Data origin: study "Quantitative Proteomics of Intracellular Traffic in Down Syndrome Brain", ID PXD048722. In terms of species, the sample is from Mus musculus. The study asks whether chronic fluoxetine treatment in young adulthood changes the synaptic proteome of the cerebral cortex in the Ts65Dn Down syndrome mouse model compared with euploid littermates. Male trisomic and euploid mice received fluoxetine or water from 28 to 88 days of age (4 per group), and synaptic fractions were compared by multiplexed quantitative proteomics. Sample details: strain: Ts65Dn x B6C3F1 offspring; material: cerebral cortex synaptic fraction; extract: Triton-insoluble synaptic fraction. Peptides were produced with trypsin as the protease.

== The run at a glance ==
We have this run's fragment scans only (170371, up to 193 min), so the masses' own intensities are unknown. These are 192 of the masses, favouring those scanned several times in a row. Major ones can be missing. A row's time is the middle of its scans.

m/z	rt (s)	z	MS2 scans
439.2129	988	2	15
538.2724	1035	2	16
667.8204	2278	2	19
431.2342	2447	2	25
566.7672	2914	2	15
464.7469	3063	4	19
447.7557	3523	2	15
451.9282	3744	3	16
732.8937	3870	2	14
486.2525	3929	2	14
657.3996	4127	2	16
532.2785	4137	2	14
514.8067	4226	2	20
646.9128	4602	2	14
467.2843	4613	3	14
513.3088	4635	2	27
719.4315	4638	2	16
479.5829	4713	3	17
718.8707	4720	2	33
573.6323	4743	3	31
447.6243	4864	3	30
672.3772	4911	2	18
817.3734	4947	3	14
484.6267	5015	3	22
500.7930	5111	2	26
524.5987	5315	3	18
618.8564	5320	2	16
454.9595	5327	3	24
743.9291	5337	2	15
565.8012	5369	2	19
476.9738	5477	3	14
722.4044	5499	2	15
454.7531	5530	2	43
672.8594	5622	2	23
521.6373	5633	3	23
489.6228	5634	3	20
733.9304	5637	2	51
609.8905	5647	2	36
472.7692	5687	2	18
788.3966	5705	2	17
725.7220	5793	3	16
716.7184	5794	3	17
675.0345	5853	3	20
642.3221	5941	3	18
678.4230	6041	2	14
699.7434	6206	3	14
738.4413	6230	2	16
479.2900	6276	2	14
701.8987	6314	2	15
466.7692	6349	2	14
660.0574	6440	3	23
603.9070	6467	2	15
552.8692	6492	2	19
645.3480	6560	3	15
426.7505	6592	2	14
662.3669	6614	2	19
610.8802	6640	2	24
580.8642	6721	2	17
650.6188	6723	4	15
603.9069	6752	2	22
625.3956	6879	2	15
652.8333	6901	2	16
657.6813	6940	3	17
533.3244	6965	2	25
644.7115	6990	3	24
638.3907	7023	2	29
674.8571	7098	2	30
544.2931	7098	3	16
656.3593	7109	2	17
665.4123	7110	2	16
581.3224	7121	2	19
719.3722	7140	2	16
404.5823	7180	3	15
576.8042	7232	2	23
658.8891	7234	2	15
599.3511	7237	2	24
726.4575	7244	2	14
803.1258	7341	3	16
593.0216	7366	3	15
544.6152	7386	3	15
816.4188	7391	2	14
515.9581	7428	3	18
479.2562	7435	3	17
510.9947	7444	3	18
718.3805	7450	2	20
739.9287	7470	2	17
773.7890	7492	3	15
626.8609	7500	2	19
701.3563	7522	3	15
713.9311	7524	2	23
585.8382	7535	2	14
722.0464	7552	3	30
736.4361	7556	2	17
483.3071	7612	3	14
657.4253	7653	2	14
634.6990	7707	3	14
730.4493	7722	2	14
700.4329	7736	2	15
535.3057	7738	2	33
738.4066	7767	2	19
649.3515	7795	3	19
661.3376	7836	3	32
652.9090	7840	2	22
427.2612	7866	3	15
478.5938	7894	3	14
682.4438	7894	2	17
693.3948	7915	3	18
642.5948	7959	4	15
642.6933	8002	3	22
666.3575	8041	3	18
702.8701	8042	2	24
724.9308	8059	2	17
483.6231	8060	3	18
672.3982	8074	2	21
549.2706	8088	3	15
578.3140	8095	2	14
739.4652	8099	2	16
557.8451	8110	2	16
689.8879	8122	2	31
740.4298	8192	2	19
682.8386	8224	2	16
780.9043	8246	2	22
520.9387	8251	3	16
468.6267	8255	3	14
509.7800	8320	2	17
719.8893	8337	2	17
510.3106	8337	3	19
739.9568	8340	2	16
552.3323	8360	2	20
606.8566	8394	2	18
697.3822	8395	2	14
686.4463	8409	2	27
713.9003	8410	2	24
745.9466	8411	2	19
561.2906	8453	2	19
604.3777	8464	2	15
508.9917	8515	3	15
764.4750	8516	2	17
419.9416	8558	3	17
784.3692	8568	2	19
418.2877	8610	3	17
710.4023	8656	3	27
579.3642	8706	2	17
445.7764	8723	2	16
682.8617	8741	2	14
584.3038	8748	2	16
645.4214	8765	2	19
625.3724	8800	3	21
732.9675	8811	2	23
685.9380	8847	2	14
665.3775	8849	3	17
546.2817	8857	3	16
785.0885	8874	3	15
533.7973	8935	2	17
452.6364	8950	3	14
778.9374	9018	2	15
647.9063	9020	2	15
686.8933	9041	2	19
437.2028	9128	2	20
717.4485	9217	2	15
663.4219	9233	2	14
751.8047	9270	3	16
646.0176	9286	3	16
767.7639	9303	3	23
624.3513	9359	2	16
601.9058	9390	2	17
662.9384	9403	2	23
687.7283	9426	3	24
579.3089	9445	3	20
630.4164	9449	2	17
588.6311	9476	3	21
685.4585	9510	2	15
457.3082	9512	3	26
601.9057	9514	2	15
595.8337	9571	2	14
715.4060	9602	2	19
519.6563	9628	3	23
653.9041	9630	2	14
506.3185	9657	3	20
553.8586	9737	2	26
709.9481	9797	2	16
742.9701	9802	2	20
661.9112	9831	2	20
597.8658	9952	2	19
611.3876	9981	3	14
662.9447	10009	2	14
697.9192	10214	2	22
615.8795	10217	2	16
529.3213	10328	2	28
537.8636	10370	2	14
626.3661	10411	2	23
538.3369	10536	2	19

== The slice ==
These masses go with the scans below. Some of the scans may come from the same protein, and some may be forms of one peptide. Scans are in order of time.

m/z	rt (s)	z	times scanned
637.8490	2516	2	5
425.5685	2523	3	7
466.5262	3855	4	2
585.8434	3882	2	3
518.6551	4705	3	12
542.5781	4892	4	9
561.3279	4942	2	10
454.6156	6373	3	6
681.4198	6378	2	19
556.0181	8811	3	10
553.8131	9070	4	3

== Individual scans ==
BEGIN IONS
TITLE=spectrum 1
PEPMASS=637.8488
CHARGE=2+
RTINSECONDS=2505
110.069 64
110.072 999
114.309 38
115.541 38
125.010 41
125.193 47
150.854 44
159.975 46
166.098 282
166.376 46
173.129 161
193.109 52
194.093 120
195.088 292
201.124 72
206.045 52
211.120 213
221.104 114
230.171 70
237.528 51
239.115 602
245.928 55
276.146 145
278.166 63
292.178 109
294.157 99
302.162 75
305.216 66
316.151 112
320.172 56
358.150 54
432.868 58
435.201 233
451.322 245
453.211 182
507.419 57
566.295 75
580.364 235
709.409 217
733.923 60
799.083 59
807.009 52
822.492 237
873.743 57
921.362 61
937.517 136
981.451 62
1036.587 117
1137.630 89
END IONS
Suggested sequence: HTVDIEEK[TMTpro] [almost certain, 99%]
Protein: Septin-5 (Septin5, Q9Z2Q6)
Marked peaks:
  110.072 immonium H
  173.129 internal TV-CO
  201.124 internal TV
  211.120 a(2)
  221.104 b(2)-H2O
  239.115 b(2)
  305.216 cleaved tag
  316.151 internal TVD
  320.172 b(3)-H2O
  435.201 b(4)-H2O
  451.322 y(1)
  453.211 b(4)
  566.295 b(5)
  580.364 y(2)
  709.409 y(3)
  822.492 y(4)
  937.517 y(5)
  1036.587 y(6)
  1137.630 y(7)

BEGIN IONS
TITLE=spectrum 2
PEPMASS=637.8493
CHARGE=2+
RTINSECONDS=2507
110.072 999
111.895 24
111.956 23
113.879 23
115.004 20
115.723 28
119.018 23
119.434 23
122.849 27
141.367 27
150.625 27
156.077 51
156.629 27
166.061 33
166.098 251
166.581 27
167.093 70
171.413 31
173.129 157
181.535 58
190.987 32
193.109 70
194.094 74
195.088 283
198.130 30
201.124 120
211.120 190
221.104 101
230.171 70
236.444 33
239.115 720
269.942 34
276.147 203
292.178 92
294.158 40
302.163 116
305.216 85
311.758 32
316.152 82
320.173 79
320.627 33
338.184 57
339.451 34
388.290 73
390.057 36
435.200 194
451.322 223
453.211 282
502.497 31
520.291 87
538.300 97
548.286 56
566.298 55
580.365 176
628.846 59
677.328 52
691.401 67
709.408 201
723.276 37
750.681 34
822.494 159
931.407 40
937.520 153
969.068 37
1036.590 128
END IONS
Same precursor as scan 1 and at about the same time. The peaks in common include scan 1's b(4), b(5), y(1), y(2), y(3), y(4), y(5) and y(6).
Suggested sequence: HTVDIEEK[TMTpro] [almost certain, 99%]
Protein: Septin-5 (Septin5, Q9Z2Q6)
Marked peaks:
  110.072 immonium H
  173.129 internal TV-CO
  201.124 internal TV
  211.120 a(2)
  221.104 b(2)-H2O
  239.115 b(2)
  305.216 cleaved tag
  316.152 internal TVD
  320.173 b(3)-H2O
  338.184 b(3)
  435.200 b(4)-H2O
  451.322 y(1)
  453.211 b(4)
  538.300 a(5)
  548.286 b(5)-H2O
  566.298 b(5)
  580.365 y(2)
  628.846 precursor-H2O++
  677.328 b(6)-H2O
  691.401 y(3)-H2O
  709.408 y(3)
  822.494 y(4)
  937.520 y(5)
  1036.590 y(6)

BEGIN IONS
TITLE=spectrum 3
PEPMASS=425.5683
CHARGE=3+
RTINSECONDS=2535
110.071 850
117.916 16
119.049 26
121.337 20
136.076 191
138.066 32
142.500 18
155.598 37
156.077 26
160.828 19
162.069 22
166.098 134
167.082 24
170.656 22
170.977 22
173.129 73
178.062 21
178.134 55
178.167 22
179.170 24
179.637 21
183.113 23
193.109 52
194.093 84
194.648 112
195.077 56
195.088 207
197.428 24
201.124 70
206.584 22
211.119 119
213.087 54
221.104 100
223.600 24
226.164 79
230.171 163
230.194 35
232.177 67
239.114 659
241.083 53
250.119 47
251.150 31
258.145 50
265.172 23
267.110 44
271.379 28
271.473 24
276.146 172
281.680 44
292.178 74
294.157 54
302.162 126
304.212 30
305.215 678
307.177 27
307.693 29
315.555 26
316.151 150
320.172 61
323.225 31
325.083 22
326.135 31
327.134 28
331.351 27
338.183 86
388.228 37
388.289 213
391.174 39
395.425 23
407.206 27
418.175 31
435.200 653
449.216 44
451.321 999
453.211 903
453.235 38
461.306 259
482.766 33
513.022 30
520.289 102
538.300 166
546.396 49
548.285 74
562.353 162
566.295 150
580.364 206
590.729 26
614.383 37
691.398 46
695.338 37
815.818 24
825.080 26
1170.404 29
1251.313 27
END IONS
Same neutral mass as scan 1, in a different charge state and at about the same time. Recurring here: that scan's b(2), b(4), b(5), y(1) and y(2).
Suggested sequence: HTVDIEEK[TMTpro] [almost certain, 99%]
Protein: Septin-5 (Septin5, Q9Z2Q6)
Marked peaks:
  110.071 immonium H
  173.129 internal TV-CO
  183.113 internal TV-H2O
  201.124 internal TV
  211.119 a(2)
  221.104 b(2)-H2O
  226.164 y(1)++
  239.114 b(2)
  281.680 y(2)-H2O++
  305.215 cleaved tag
  316.151 internal TVD
  320.172 b(3)-H2O
  338.183 b(3)
  435.200 b(4)-H2O
  451.321 y(1)
  453.211 b(4)
  538.300 a(5)
  548.285 b(5)-H2O
  562.353 y(2)-H2O
  566.295 b(5)
  580.364 y(2)
  691.398 y(3)-H2O
  695.338 b(6)

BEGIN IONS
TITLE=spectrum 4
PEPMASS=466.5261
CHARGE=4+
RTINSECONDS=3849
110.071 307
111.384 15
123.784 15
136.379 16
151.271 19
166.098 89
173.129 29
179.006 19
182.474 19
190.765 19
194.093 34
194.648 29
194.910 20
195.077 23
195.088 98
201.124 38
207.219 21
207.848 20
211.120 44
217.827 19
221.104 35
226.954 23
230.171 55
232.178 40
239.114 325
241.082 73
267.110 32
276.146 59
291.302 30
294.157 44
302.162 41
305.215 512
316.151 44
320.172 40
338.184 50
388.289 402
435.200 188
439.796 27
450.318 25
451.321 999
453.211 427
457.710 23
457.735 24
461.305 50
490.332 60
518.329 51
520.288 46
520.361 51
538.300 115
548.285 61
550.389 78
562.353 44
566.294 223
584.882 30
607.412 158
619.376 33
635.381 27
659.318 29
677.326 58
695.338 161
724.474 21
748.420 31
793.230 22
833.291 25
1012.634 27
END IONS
Against scan 2, the neutral mass is about 588.39 Da heavier. The peaks in common include that scan's b(2), b(3), b(4), b(5) and y(1).
Suggested sequence: HTVDIEEK[TMTpro]GVK[TMTpro] [almost certain, 99%]
Protein: Septin-5 (Septin5, Q9Z2Q6)
Marked peaks:
  110.071 immonium H
  173.129 internal TV-CO
  201.124 internal TV
  211.120 a(2)
  221.104 b(2)-H2O
  239.114 b(2)
  305.215 cleaved tag
  316.151 internal TVD
  320.172 b(3)-H2O
  338.184 b(3)
  435.200 b(4)-H2O
  451.321 y(1)
  453.211 b(4)
  490.332 internal K[TMTpro]G
  520.361 y(4)++
  538.300 a(5)
  548.285 b(5)-H2O
  550.389 y(2)
  562.353 internal EK[TMTpro]
  566.294 b(5)
  584.882 y(5)++
  607.412 y(3)
  619.376 internal EK[TMTpro]G
  677.326 b(6)-H2O
  695.338 b(6)
  748.420 internal EEK[TMTpro]G

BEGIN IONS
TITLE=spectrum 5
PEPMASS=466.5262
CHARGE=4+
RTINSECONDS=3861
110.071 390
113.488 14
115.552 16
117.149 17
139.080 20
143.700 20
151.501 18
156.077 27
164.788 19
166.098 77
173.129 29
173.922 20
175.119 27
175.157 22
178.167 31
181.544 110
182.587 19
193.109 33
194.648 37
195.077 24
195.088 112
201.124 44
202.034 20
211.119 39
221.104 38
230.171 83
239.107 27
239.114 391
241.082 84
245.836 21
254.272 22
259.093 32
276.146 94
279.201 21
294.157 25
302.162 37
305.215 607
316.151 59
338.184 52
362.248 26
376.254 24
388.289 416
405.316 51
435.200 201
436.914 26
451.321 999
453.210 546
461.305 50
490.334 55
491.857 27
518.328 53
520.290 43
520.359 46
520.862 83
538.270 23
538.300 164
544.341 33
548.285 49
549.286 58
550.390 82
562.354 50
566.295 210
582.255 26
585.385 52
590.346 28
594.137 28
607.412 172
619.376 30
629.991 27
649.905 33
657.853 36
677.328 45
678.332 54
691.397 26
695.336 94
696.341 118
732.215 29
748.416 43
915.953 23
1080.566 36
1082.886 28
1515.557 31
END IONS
Same precursor as scan 4 and at about the same time. Shared peaks include scan 4's b(3), b(4), b(5), b(6), y(1), y(2), y(3) and y(4)++.
Suggested sequence: HTVDIEEK[TMTpro]GVK[TMTpro] [almost certain, 99%]
Protein: Septin-5 (Septin5, Q9Z2Q6)
Marked peaks:
  110.071 immonium H
  173.129 internal TV-CO
  201.124 internal TV
  211.119 a(2)
  221.104 b(2)-H2O
  239.114 b(2)
  241.082 internal EE-H2O
  259.093 internal EE
  305.215 cleaved tag
  316.151 internal TVD
  338.184 b(3)
  435.200 b(4)-H2O
  451.321 y(1)
  453.210 b(4)
  490.334 internal K[TMTpro]G
  520.359 y(4)++
  538.300 a(5)
  544.341 internal EK[TMTpro]-H2O
  548.285 b(5)-H2O
  550.390 y(2)
  562.354 internal EK[TMTpro]
  566.295 b(5)
  607.412 y(3)
  619.376 internal EK[TMTpro]G
  677.328 b(6)-H2O
  691.397 internal EEK[TMTpro]
  695.336 b(6)
  748.416 internal EEK[TMTpro]G

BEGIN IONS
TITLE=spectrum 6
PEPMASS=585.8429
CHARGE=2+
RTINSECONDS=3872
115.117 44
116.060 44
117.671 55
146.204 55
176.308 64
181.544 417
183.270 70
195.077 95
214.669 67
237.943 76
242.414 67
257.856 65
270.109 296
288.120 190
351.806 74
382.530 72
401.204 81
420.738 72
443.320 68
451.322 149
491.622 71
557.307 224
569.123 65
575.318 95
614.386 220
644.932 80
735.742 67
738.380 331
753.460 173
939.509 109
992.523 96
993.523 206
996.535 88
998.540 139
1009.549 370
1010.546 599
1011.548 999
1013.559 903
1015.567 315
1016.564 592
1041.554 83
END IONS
Suggested sequence: [Acetyl]-STGLRYK[TMTpro] [almost certain, 98%]
Protein: Septin-5 (Septin5, Q9Z2Q6)
Marked peaks:
  270.109 b(3)-H2O
  288.120 b(3)
  401.204 b(4)
  451.322 y(1)
  557.307 b(5)
  614.386 y(2)
  753.460 y(3)-NH3

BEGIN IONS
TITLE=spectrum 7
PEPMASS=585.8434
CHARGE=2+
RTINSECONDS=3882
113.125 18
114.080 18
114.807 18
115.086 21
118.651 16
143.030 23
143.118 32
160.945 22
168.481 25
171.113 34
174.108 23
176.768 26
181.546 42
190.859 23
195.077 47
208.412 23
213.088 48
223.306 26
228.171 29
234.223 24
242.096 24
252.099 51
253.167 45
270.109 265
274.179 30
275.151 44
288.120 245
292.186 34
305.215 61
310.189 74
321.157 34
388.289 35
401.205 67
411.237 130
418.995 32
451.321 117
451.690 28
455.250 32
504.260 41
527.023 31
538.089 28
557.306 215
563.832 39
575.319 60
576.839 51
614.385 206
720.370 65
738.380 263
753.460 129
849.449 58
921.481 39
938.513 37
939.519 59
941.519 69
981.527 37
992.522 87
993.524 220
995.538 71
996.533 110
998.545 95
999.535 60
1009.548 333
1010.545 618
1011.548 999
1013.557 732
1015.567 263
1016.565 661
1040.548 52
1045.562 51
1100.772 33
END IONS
Same precursor as scan 6 and at about the same time. Recurring here: scan 6's b(3), b(4), b(5), y(1) and y(2).
Suggested sequence: [Acetyl]-STGLRYK[TMTpro] [highly likely, 95%]
Protein: Septin-5 (Septin5, Q9Z2Q6)
Marked peaks:
  213.088 b(2)-H2O
  270.109 b(3)-H2O
  288.120 b(3)
  305.215 cleaved tag
  401.205 b(4)
  451.321 y(1)
  557.306 b(5)
  576.839 precursor-H2O++
  614.385 y(2)
  720.370 b(6)
  753.460 y(3)-NH3

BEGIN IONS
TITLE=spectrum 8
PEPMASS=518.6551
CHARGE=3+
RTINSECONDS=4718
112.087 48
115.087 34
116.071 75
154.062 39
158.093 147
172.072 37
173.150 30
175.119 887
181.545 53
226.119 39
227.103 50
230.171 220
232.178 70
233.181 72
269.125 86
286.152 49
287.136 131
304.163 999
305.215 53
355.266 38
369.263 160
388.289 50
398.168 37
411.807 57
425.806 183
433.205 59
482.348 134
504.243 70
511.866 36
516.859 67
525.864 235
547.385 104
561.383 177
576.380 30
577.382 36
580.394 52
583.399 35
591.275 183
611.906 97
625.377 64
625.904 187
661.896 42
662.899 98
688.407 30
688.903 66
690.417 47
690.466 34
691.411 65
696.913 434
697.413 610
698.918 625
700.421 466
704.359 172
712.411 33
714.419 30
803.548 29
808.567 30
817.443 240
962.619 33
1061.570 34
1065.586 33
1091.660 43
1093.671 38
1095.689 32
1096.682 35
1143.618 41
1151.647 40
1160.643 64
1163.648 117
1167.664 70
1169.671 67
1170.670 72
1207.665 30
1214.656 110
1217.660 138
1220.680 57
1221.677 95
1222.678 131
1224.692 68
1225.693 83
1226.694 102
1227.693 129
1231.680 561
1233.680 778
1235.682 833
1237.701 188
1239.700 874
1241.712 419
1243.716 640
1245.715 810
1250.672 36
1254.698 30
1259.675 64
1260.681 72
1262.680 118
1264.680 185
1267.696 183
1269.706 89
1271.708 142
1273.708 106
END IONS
Suggested sequence: [TMTpro]-K[TMTpro]LLSAEER [almost certain, 99%]
Protein: Septin-5 (Septin5, Q9Z2Q6)
Marked peaks:
  112.087 immonium R-NH3
  158.093 y(1)-NH3
  175.119 y(1)
  286.152 y(2)-H2O
  287.136 y(2)-NH3
  304.163 y(2)
  305.215 cleaved tag
  369.263 b(1)++
  425.806 b(2)++
  433.205 y(3)
  482.348 b(3)++
  504.243 y(4)
  516.859 b(4)-H2O++
  525.864 b(4)++
  561.383 b(5)++
  591.275 y(5)
  625.904 b(6)++
  704.359 y(6)
  817.443 y(7)

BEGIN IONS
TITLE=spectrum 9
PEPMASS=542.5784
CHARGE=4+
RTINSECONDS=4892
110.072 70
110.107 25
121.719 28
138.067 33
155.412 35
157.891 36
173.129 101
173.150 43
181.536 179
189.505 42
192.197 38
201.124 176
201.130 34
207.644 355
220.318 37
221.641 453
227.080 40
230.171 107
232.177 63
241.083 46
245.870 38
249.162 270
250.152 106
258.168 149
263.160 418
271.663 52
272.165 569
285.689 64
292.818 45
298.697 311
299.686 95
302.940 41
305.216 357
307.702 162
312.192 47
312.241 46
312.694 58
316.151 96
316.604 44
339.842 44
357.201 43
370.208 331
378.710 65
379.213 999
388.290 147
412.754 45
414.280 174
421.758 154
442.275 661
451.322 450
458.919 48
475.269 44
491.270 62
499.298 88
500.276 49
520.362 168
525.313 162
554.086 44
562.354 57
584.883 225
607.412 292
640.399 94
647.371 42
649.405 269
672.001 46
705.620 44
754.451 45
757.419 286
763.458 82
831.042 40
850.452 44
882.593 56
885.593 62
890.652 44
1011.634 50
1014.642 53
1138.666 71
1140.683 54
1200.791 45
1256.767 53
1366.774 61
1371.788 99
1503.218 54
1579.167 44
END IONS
Against scan 5, the neutral mass is about 304.21 Da heavier. Shared peaks include scan 5's y(1), y(3) and y(4)++. Shifted by that mass: scan 5's b(4) to 757.419.
Suggested sequence: [TMTpro]-HTVDIEEK[TMTpro]GVK[TMTpro] [almost certain, 99%]
Protein: Septin-5 (Septin5, Q9Z2Q6)
Marked peaks:
  110.072 immonium H
  173.129 internal TV-CO
  201.124 internal TV
  221.641 b(1)++
  263.160 b(2)-H2O++
  272.165 b(2)++
  305.216 cleaved tag
  312.694 b(3)-H2O++
  316.151 internal TVD
  370.208 b(4)-H2O++
  379.213 b(4)++
  414.280 a(1)
  442.275 b(1)
  451.322 y(1)
  491.270 b(6)-H2O++
  500.276 b(6)++
  520.362 y(4)++
  525.313 b(2)-H2O
  562.354 internal EK[TMTpro]
  584.883 y(5)++
  607.412 y(3)
  640.399 y(6)-H2O++
  649.405 y(6)++
  754.451 y(8)-H2O++
  757.419 b(4)
  763.458 y(8)++

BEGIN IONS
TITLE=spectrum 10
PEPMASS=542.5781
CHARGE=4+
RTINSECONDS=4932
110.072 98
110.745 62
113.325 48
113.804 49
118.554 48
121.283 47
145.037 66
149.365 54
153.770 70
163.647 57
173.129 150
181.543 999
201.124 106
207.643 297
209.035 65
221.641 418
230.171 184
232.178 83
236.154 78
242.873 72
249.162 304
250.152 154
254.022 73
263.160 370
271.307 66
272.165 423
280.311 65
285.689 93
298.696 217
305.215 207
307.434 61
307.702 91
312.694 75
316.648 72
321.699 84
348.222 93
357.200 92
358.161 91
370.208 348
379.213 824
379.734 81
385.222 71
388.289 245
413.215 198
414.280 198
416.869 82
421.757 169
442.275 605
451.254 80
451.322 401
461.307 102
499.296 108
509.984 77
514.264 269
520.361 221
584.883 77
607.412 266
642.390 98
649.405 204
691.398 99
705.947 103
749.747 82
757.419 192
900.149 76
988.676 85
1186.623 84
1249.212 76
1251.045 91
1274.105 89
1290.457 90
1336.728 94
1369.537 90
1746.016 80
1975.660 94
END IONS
Same precursor as scan 9. The peaks in common include that scan's b(2)++, b(4), b(4)++, y(1), y(3), y(4)++, y(5)++ and y(6)++.
Suggested sequence: [TMTpro]-HTVDIEEK[TMTpro]GVK[TMTpro] [almost certain, 99%]
Protein: Septin-5 (Septin5, Q9Z2Q6)
Marked peaks:
  110.072 immonium H
  173.129 internal TV-CO
  201.124 internal TV
  221.641 b(1)++
  263.160 b(2)-H2O++
  272.165 b(2)++
  305.215 cleaved tag
  312.694 b(3)-H2O++
  321.699 b(3)++
  358.161 internal DIE
  370.208 b(4)-H2O++
  379.213 b(4)++
  414.280 a(1)
  442.275 b(1)
  451.322 y(1)
  520.361 y(4)++
  584.883 y(5)++
  607.412 y(3)
  642.390 b(3)
  649.405 y(6)++
  691.398 internal EEK[TMTpro]
  705.947 y(7)++
  757.419 b(4)

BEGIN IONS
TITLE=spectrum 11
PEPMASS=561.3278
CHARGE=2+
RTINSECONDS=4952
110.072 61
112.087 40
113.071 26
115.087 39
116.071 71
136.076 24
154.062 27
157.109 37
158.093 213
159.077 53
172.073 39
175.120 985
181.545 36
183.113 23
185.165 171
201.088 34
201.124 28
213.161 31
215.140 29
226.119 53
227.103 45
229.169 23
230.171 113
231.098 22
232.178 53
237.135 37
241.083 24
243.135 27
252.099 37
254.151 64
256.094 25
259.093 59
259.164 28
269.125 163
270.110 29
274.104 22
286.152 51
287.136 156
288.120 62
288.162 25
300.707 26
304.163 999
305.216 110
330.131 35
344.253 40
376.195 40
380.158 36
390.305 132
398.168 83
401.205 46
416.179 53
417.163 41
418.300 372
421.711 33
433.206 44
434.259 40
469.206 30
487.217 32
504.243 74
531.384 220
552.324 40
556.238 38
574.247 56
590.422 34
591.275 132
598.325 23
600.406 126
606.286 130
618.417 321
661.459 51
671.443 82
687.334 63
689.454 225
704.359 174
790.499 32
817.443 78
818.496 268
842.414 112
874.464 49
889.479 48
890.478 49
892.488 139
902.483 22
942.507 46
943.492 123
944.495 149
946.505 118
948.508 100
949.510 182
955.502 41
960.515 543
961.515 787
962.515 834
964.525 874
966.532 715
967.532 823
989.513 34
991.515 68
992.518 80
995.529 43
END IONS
Relative to scan 8, this peptide measures about 432.30 Da lighter. Shared peaks include that scan's y(1), y(2), y(3), y(4), y(5) and y(6).
Suggested sequence: [TMTpro]-LLSAEER [almost certain, 99%]
Protein: Septin-5 (Septin5, Q9Z2Q6) (or a close relative)
Marked peaks:
  112.087 immonium R-NH3
  157.109 y(1)-H2O
  158.093 y(1)-NH3
  175.120 y(1)
  270.110 internal SAE-H2O
  286.152 y(2)-H2O
  287.136 y(2)-NH3
  288.120 internal SAE
  304.163 y(2)
  305.216 cleaved tag
  330.131 internal AEE
  390.305 a(1)
  401.205 internal LSAE
  416.179 y(3)-NH3
  417.163 internal SAEE
  418.300 b(1)
  433.206 y(3)
  487.217 y(4)-NH3
  504.243 y(4)
  531.384 b(2)
  552.324 precursor-H2O++
  574.247 y(5)-NH3
  590.422 a(3)
  591.275 y(5)
  600.406 b(3)-H2O
  618.417 b(3)
  661.459 a(4)
  671.443 b(4)-H2O
  687.334 y(6)-NH3
  689.454 b(4)
  704.359 y(6)
  790.499 a(5)
  818.496 b(5)

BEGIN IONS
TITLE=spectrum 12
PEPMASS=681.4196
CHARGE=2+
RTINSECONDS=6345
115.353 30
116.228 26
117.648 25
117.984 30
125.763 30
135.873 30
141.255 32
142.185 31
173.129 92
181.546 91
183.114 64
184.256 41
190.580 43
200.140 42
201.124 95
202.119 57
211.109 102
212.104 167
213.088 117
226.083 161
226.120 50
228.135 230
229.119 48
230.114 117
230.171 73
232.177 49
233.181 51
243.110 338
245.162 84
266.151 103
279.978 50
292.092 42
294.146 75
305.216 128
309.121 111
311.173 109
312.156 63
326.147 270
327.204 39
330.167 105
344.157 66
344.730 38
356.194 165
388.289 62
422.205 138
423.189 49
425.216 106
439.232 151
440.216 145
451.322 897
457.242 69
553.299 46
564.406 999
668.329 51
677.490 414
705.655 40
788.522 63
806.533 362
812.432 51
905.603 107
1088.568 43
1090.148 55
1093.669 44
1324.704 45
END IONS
Suggested sequence: INQTVEILK[TMTpro] [almost certain, 99%]
Protein: Septin-5 (Septin5, Q9Z2Q6)
Marked peaks:
  173.129 internal TV-CO
  183.114 internal TV-H2O
  200.140 a(2)
  201.124 internal TV
  202.119 internal QT-CO
  211.109 b(2)-NH3
  212.104 internal QT-H2O
  228.135 b(2)
  229.119 internal VE
  230.114 internal QT
  243.110 internal NQ
  305.216 cleaved tag
  312.156 internal TVE-H2O
  326.147 internal NQT-H2O
  330.167 internal TVE
  344.157 internal NQT
  356.194 b(3)
  439.232 b(4)-H2O
  440.216 b(4)-NH3
  451.322 y(1)
  457.242 b(4)
  564.406 y(2)
  668.329 b(6)-NH3
  677.490 y(3)
  788.522 y(4)-H2O
  806.533 y(4)
  905.603 y(5)

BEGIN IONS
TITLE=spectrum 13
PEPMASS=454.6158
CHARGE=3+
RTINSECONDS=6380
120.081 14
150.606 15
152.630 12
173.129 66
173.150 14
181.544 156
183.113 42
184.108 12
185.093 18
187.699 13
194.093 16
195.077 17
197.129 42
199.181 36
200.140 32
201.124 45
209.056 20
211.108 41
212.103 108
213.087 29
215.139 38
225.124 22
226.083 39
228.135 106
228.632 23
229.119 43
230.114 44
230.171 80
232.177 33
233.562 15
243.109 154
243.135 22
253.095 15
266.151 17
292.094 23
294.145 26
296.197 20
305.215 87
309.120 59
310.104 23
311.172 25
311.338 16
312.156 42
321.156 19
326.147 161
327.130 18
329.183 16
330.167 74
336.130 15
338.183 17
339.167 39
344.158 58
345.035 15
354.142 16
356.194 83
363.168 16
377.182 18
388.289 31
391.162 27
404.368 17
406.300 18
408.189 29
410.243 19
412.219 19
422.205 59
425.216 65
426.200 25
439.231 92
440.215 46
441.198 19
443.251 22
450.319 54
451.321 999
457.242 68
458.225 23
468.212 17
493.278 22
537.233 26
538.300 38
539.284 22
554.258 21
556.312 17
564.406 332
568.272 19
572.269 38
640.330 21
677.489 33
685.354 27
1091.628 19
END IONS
The same neutral mass as scan 12, at another charge. Shared peaks include that scan's b(2), b(3), b(4), y(1), y(2) and y(3).
Suggested sequence: INQTVEILK[TMTpro] [almost certain, 99%]
Protein: Septin-5 (Septin5, Q9Z2Q6)
Marked peaks:
  173.129 internal TV-CO
  183.113 internal TV-H2O
  200.140 a(2)
  201.124 internal TV
  211.108 b(2)-NH3
  212.103 internal QT-H2O
  215.139 internal EI-CO
  225.124 internal EI-H2O
  228.135 b(2)
  229.119 internal VE
  230.114 internal QT
  243.109 internal NQ
  243.135 internal EI
  305.215 cleaved tag
  311.172 internal QTV-H2O
  312.156 internal TVE-H2O
  326.147 internal NQT-H2O
  329.183 internal QTV
  330.167 internal TVE
  338.183 b(3)-H2O
  339.167 b(3)-NH3
  344.158 internal NQT
  356.194 b(3)
  439.231 b(4)-H2O
  440.215 b(4)-NH3
  443.251 internal TVEI
  451.321 y(1)
  457.242 b(4)
  458.225 internal QTVE
  538.300 b(5)-H2O
  539.284 b(5)-NH3
  556.312 b(5)
  564.406 y(2)
  677.489 y(3)
  685.354 b(6)

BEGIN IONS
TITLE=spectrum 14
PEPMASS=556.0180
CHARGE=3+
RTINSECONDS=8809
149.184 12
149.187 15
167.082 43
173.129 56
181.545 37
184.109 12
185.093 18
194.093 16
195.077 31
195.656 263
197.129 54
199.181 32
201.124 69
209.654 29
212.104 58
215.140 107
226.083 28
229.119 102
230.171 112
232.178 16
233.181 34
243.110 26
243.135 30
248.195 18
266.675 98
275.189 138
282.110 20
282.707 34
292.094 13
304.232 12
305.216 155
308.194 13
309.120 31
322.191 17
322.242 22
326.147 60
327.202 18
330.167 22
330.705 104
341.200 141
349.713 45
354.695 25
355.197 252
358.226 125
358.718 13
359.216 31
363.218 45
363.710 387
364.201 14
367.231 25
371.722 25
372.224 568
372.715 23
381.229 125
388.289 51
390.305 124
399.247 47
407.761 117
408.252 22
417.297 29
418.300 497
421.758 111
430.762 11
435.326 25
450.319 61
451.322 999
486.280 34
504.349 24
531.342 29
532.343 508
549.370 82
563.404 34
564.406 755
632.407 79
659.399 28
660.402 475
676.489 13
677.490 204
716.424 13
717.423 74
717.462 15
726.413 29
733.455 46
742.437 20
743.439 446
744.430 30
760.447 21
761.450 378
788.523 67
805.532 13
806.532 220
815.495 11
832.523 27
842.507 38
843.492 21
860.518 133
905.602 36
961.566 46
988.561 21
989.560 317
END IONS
Against scan 13, this peptide measures about 304.21 Da heavier. Shared peaks include that scan's y(1), y(2) and y(3). Shifted by that mass: scan 13's b(2) to 532.343, b(3) to 660.402, b(4) to 761.450, b(5) to 860.518, b(6) to 989.560.
Suggested sequence: [TMTpro]-INQTVEILK[TMTpro] [almost certain, 99%]
Protein: Septin-5 (Septin5, Q9Z2Q6)
Marked peaks:
  173.129 internal TV-CO
  201.124 internal TV
  215.140 internal EI-CO
  229.119 internal VE
  243.110 internal NQ
  243.135 internal EI
  282.707 y(2)++
  305.216 cleaved tag
  330.167 internal TVE
  390.305 a(1)
  418.300 b(1)
  451.322 y(1)
  504.349 a(2)
  532.343 b(2)
  564.406 y(2)
  632.407 a(3)
  660.402 b(3)
  677.490 y(3)
  733.455 a(4)
  743.439 b(4)-H2O
  744.430 b(4)-NH3
  761.450 b(4)
  788.523 y(4)-H2O
  806.532 y(4)
  832.523 a(5)
  842.507 b(5)-H2O
  843.492 b(5)-NH3
  860.518 b(5)
  905.602 y(5)
  961.566 a(6)
  989.560 b(6)

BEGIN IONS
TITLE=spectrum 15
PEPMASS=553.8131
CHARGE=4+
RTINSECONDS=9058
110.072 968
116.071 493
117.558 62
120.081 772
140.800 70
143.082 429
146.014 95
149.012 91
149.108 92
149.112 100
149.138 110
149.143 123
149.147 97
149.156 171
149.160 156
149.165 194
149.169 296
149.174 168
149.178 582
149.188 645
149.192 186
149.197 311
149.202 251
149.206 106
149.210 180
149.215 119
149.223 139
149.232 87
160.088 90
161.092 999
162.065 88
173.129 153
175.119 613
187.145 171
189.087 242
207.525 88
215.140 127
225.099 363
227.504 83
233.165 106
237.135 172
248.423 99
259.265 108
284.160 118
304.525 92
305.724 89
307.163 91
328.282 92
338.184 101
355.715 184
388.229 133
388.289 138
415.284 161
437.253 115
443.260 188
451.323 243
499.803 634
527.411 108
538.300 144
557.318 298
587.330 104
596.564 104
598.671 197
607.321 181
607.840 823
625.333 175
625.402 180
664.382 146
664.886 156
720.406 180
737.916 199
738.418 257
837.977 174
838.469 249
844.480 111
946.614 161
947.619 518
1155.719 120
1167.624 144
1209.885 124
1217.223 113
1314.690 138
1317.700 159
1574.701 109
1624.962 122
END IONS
Suggested sequence: STLVHSLFLTDLYK[TMTpro]DR [almost certain, 99%]
Protein: Septin-5 (Septin5, Q9Z2Q6)
Marked peaks:
  110.072 immonium H
  120.081 immonium F
  161.092 a(2)
  175.119 y(1)
  189.087 b(2)
  284.160 b(3)-H2O
  338.184 internal HSL
  437.253 internal LVHS
  443.260 y(4)++
  499.803 y(5)++
  538.300 b(5)
  557.318 y(6)++
  607.321 b(6)-H2O
  607.840 y(7)++
  625.333 b(6)
  664.382 y(8)++
  664.886 y(8)++ M+1
  720.406 b(7)-H2O
  737.916 y(9)++
  738.418 b(7)
  837.977 y(11)++

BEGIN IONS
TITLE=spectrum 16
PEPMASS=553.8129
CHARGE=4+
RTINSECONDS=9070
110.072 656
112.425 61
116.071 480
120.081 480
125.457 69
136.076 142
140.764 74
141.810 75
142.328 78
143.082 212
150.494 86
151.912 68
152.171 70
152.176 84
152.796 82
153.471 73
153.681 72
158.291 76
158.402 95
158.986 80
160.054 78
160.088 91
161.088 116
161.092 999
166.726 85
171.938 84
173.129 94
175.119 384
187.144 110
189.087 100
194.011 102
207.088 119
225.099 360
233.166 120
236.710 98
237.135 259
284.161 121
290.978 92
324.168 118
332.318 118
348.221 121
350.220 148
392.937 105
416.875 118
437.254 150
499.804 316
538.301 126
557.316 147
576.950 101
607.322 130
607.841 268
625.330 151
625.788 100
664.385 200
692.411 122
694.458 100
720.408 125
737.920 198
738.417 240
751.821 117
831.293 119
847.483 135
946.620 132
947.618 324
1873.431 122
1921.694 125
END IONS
The same precursor as scan 15 and at about the same time. The peaks in common include that scan's b(6), b(7), y(1), y(5)++, y(6)++, y(7)++, y(8)++ and y(9)++.
Suggested sequence: STLVHSLFLTDLYK[TMTpro]DR [almost certain, 99%]
Protein: Septin-5 (Septin5, Q9Z2Q6)
Marked peaks:
  110.072 immonium H
  120.081 immonium F
  136.076 immonium Y
  161.092 a(2)
  175.119 y(1)
  189.087 b(2)
  207.088 internal HS-H2O
  225.099 internal HS
  237.135 internal VH
  284.161 b(3)-H2O
  324.168 internal VHS
  350.220 internal LVH
  437.254 internal LVHS
  499.804 y(5)++
  538.301 b(5)
  557.316 y(6)++
  607.322 b(6)-H2O
  607.841 y(7)++
  625.330 b(6)
  664.385 y(8)++
  720.408 b(7)-H2O
  737.920 y(9)++
  738.417 b(7)

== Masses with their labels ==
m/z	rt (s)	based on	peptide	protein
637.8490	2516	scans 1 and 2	HTVDIEEK[TMTpro]	Septin5
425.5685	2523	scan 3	HTVDIEEK[TMTpro]	Septin5
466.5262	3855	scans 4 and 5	HTVDIEEK[TMTpro]GVK[TMTpro]	Septin5
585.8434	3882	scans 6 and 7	[Acetyl]-STGLRYK[TMTpro]	Septin5
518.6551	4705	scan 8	[TMTpro]-K[TMTpro]LLSAEER	Septin5
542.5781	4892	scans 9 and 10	[TMTpro]-HTVDIEEK[TMTpro]GVK[TMTpro]	Septin5
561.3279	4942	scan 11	[TMTpro]-LLSAEER	Septin5 (or a close relative)
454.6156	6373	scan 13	INQTVEILK[TMTpro]	Septin5
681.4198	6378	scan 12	INQTVEILK[TMTpro]	Septin5
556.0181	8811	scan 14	[TMTpro]-INQTVEILK[TMTpro]	Septin5
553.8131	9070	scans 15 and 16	STLVHSLFLTDLYK[TMTpro]DR	Septin5

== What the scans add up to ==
- Scans 1, 2, 3, 4, 5, 6, 7, 8, 9, 10, 11, 12, 13, 14, 15 and 16: 7 peptides of Septin-5 (Septin5, Q9Z2Q6). These scans cover residues 2-8 and 58-101 of its 369 residues. 1 of the peptides could also come from a close relative.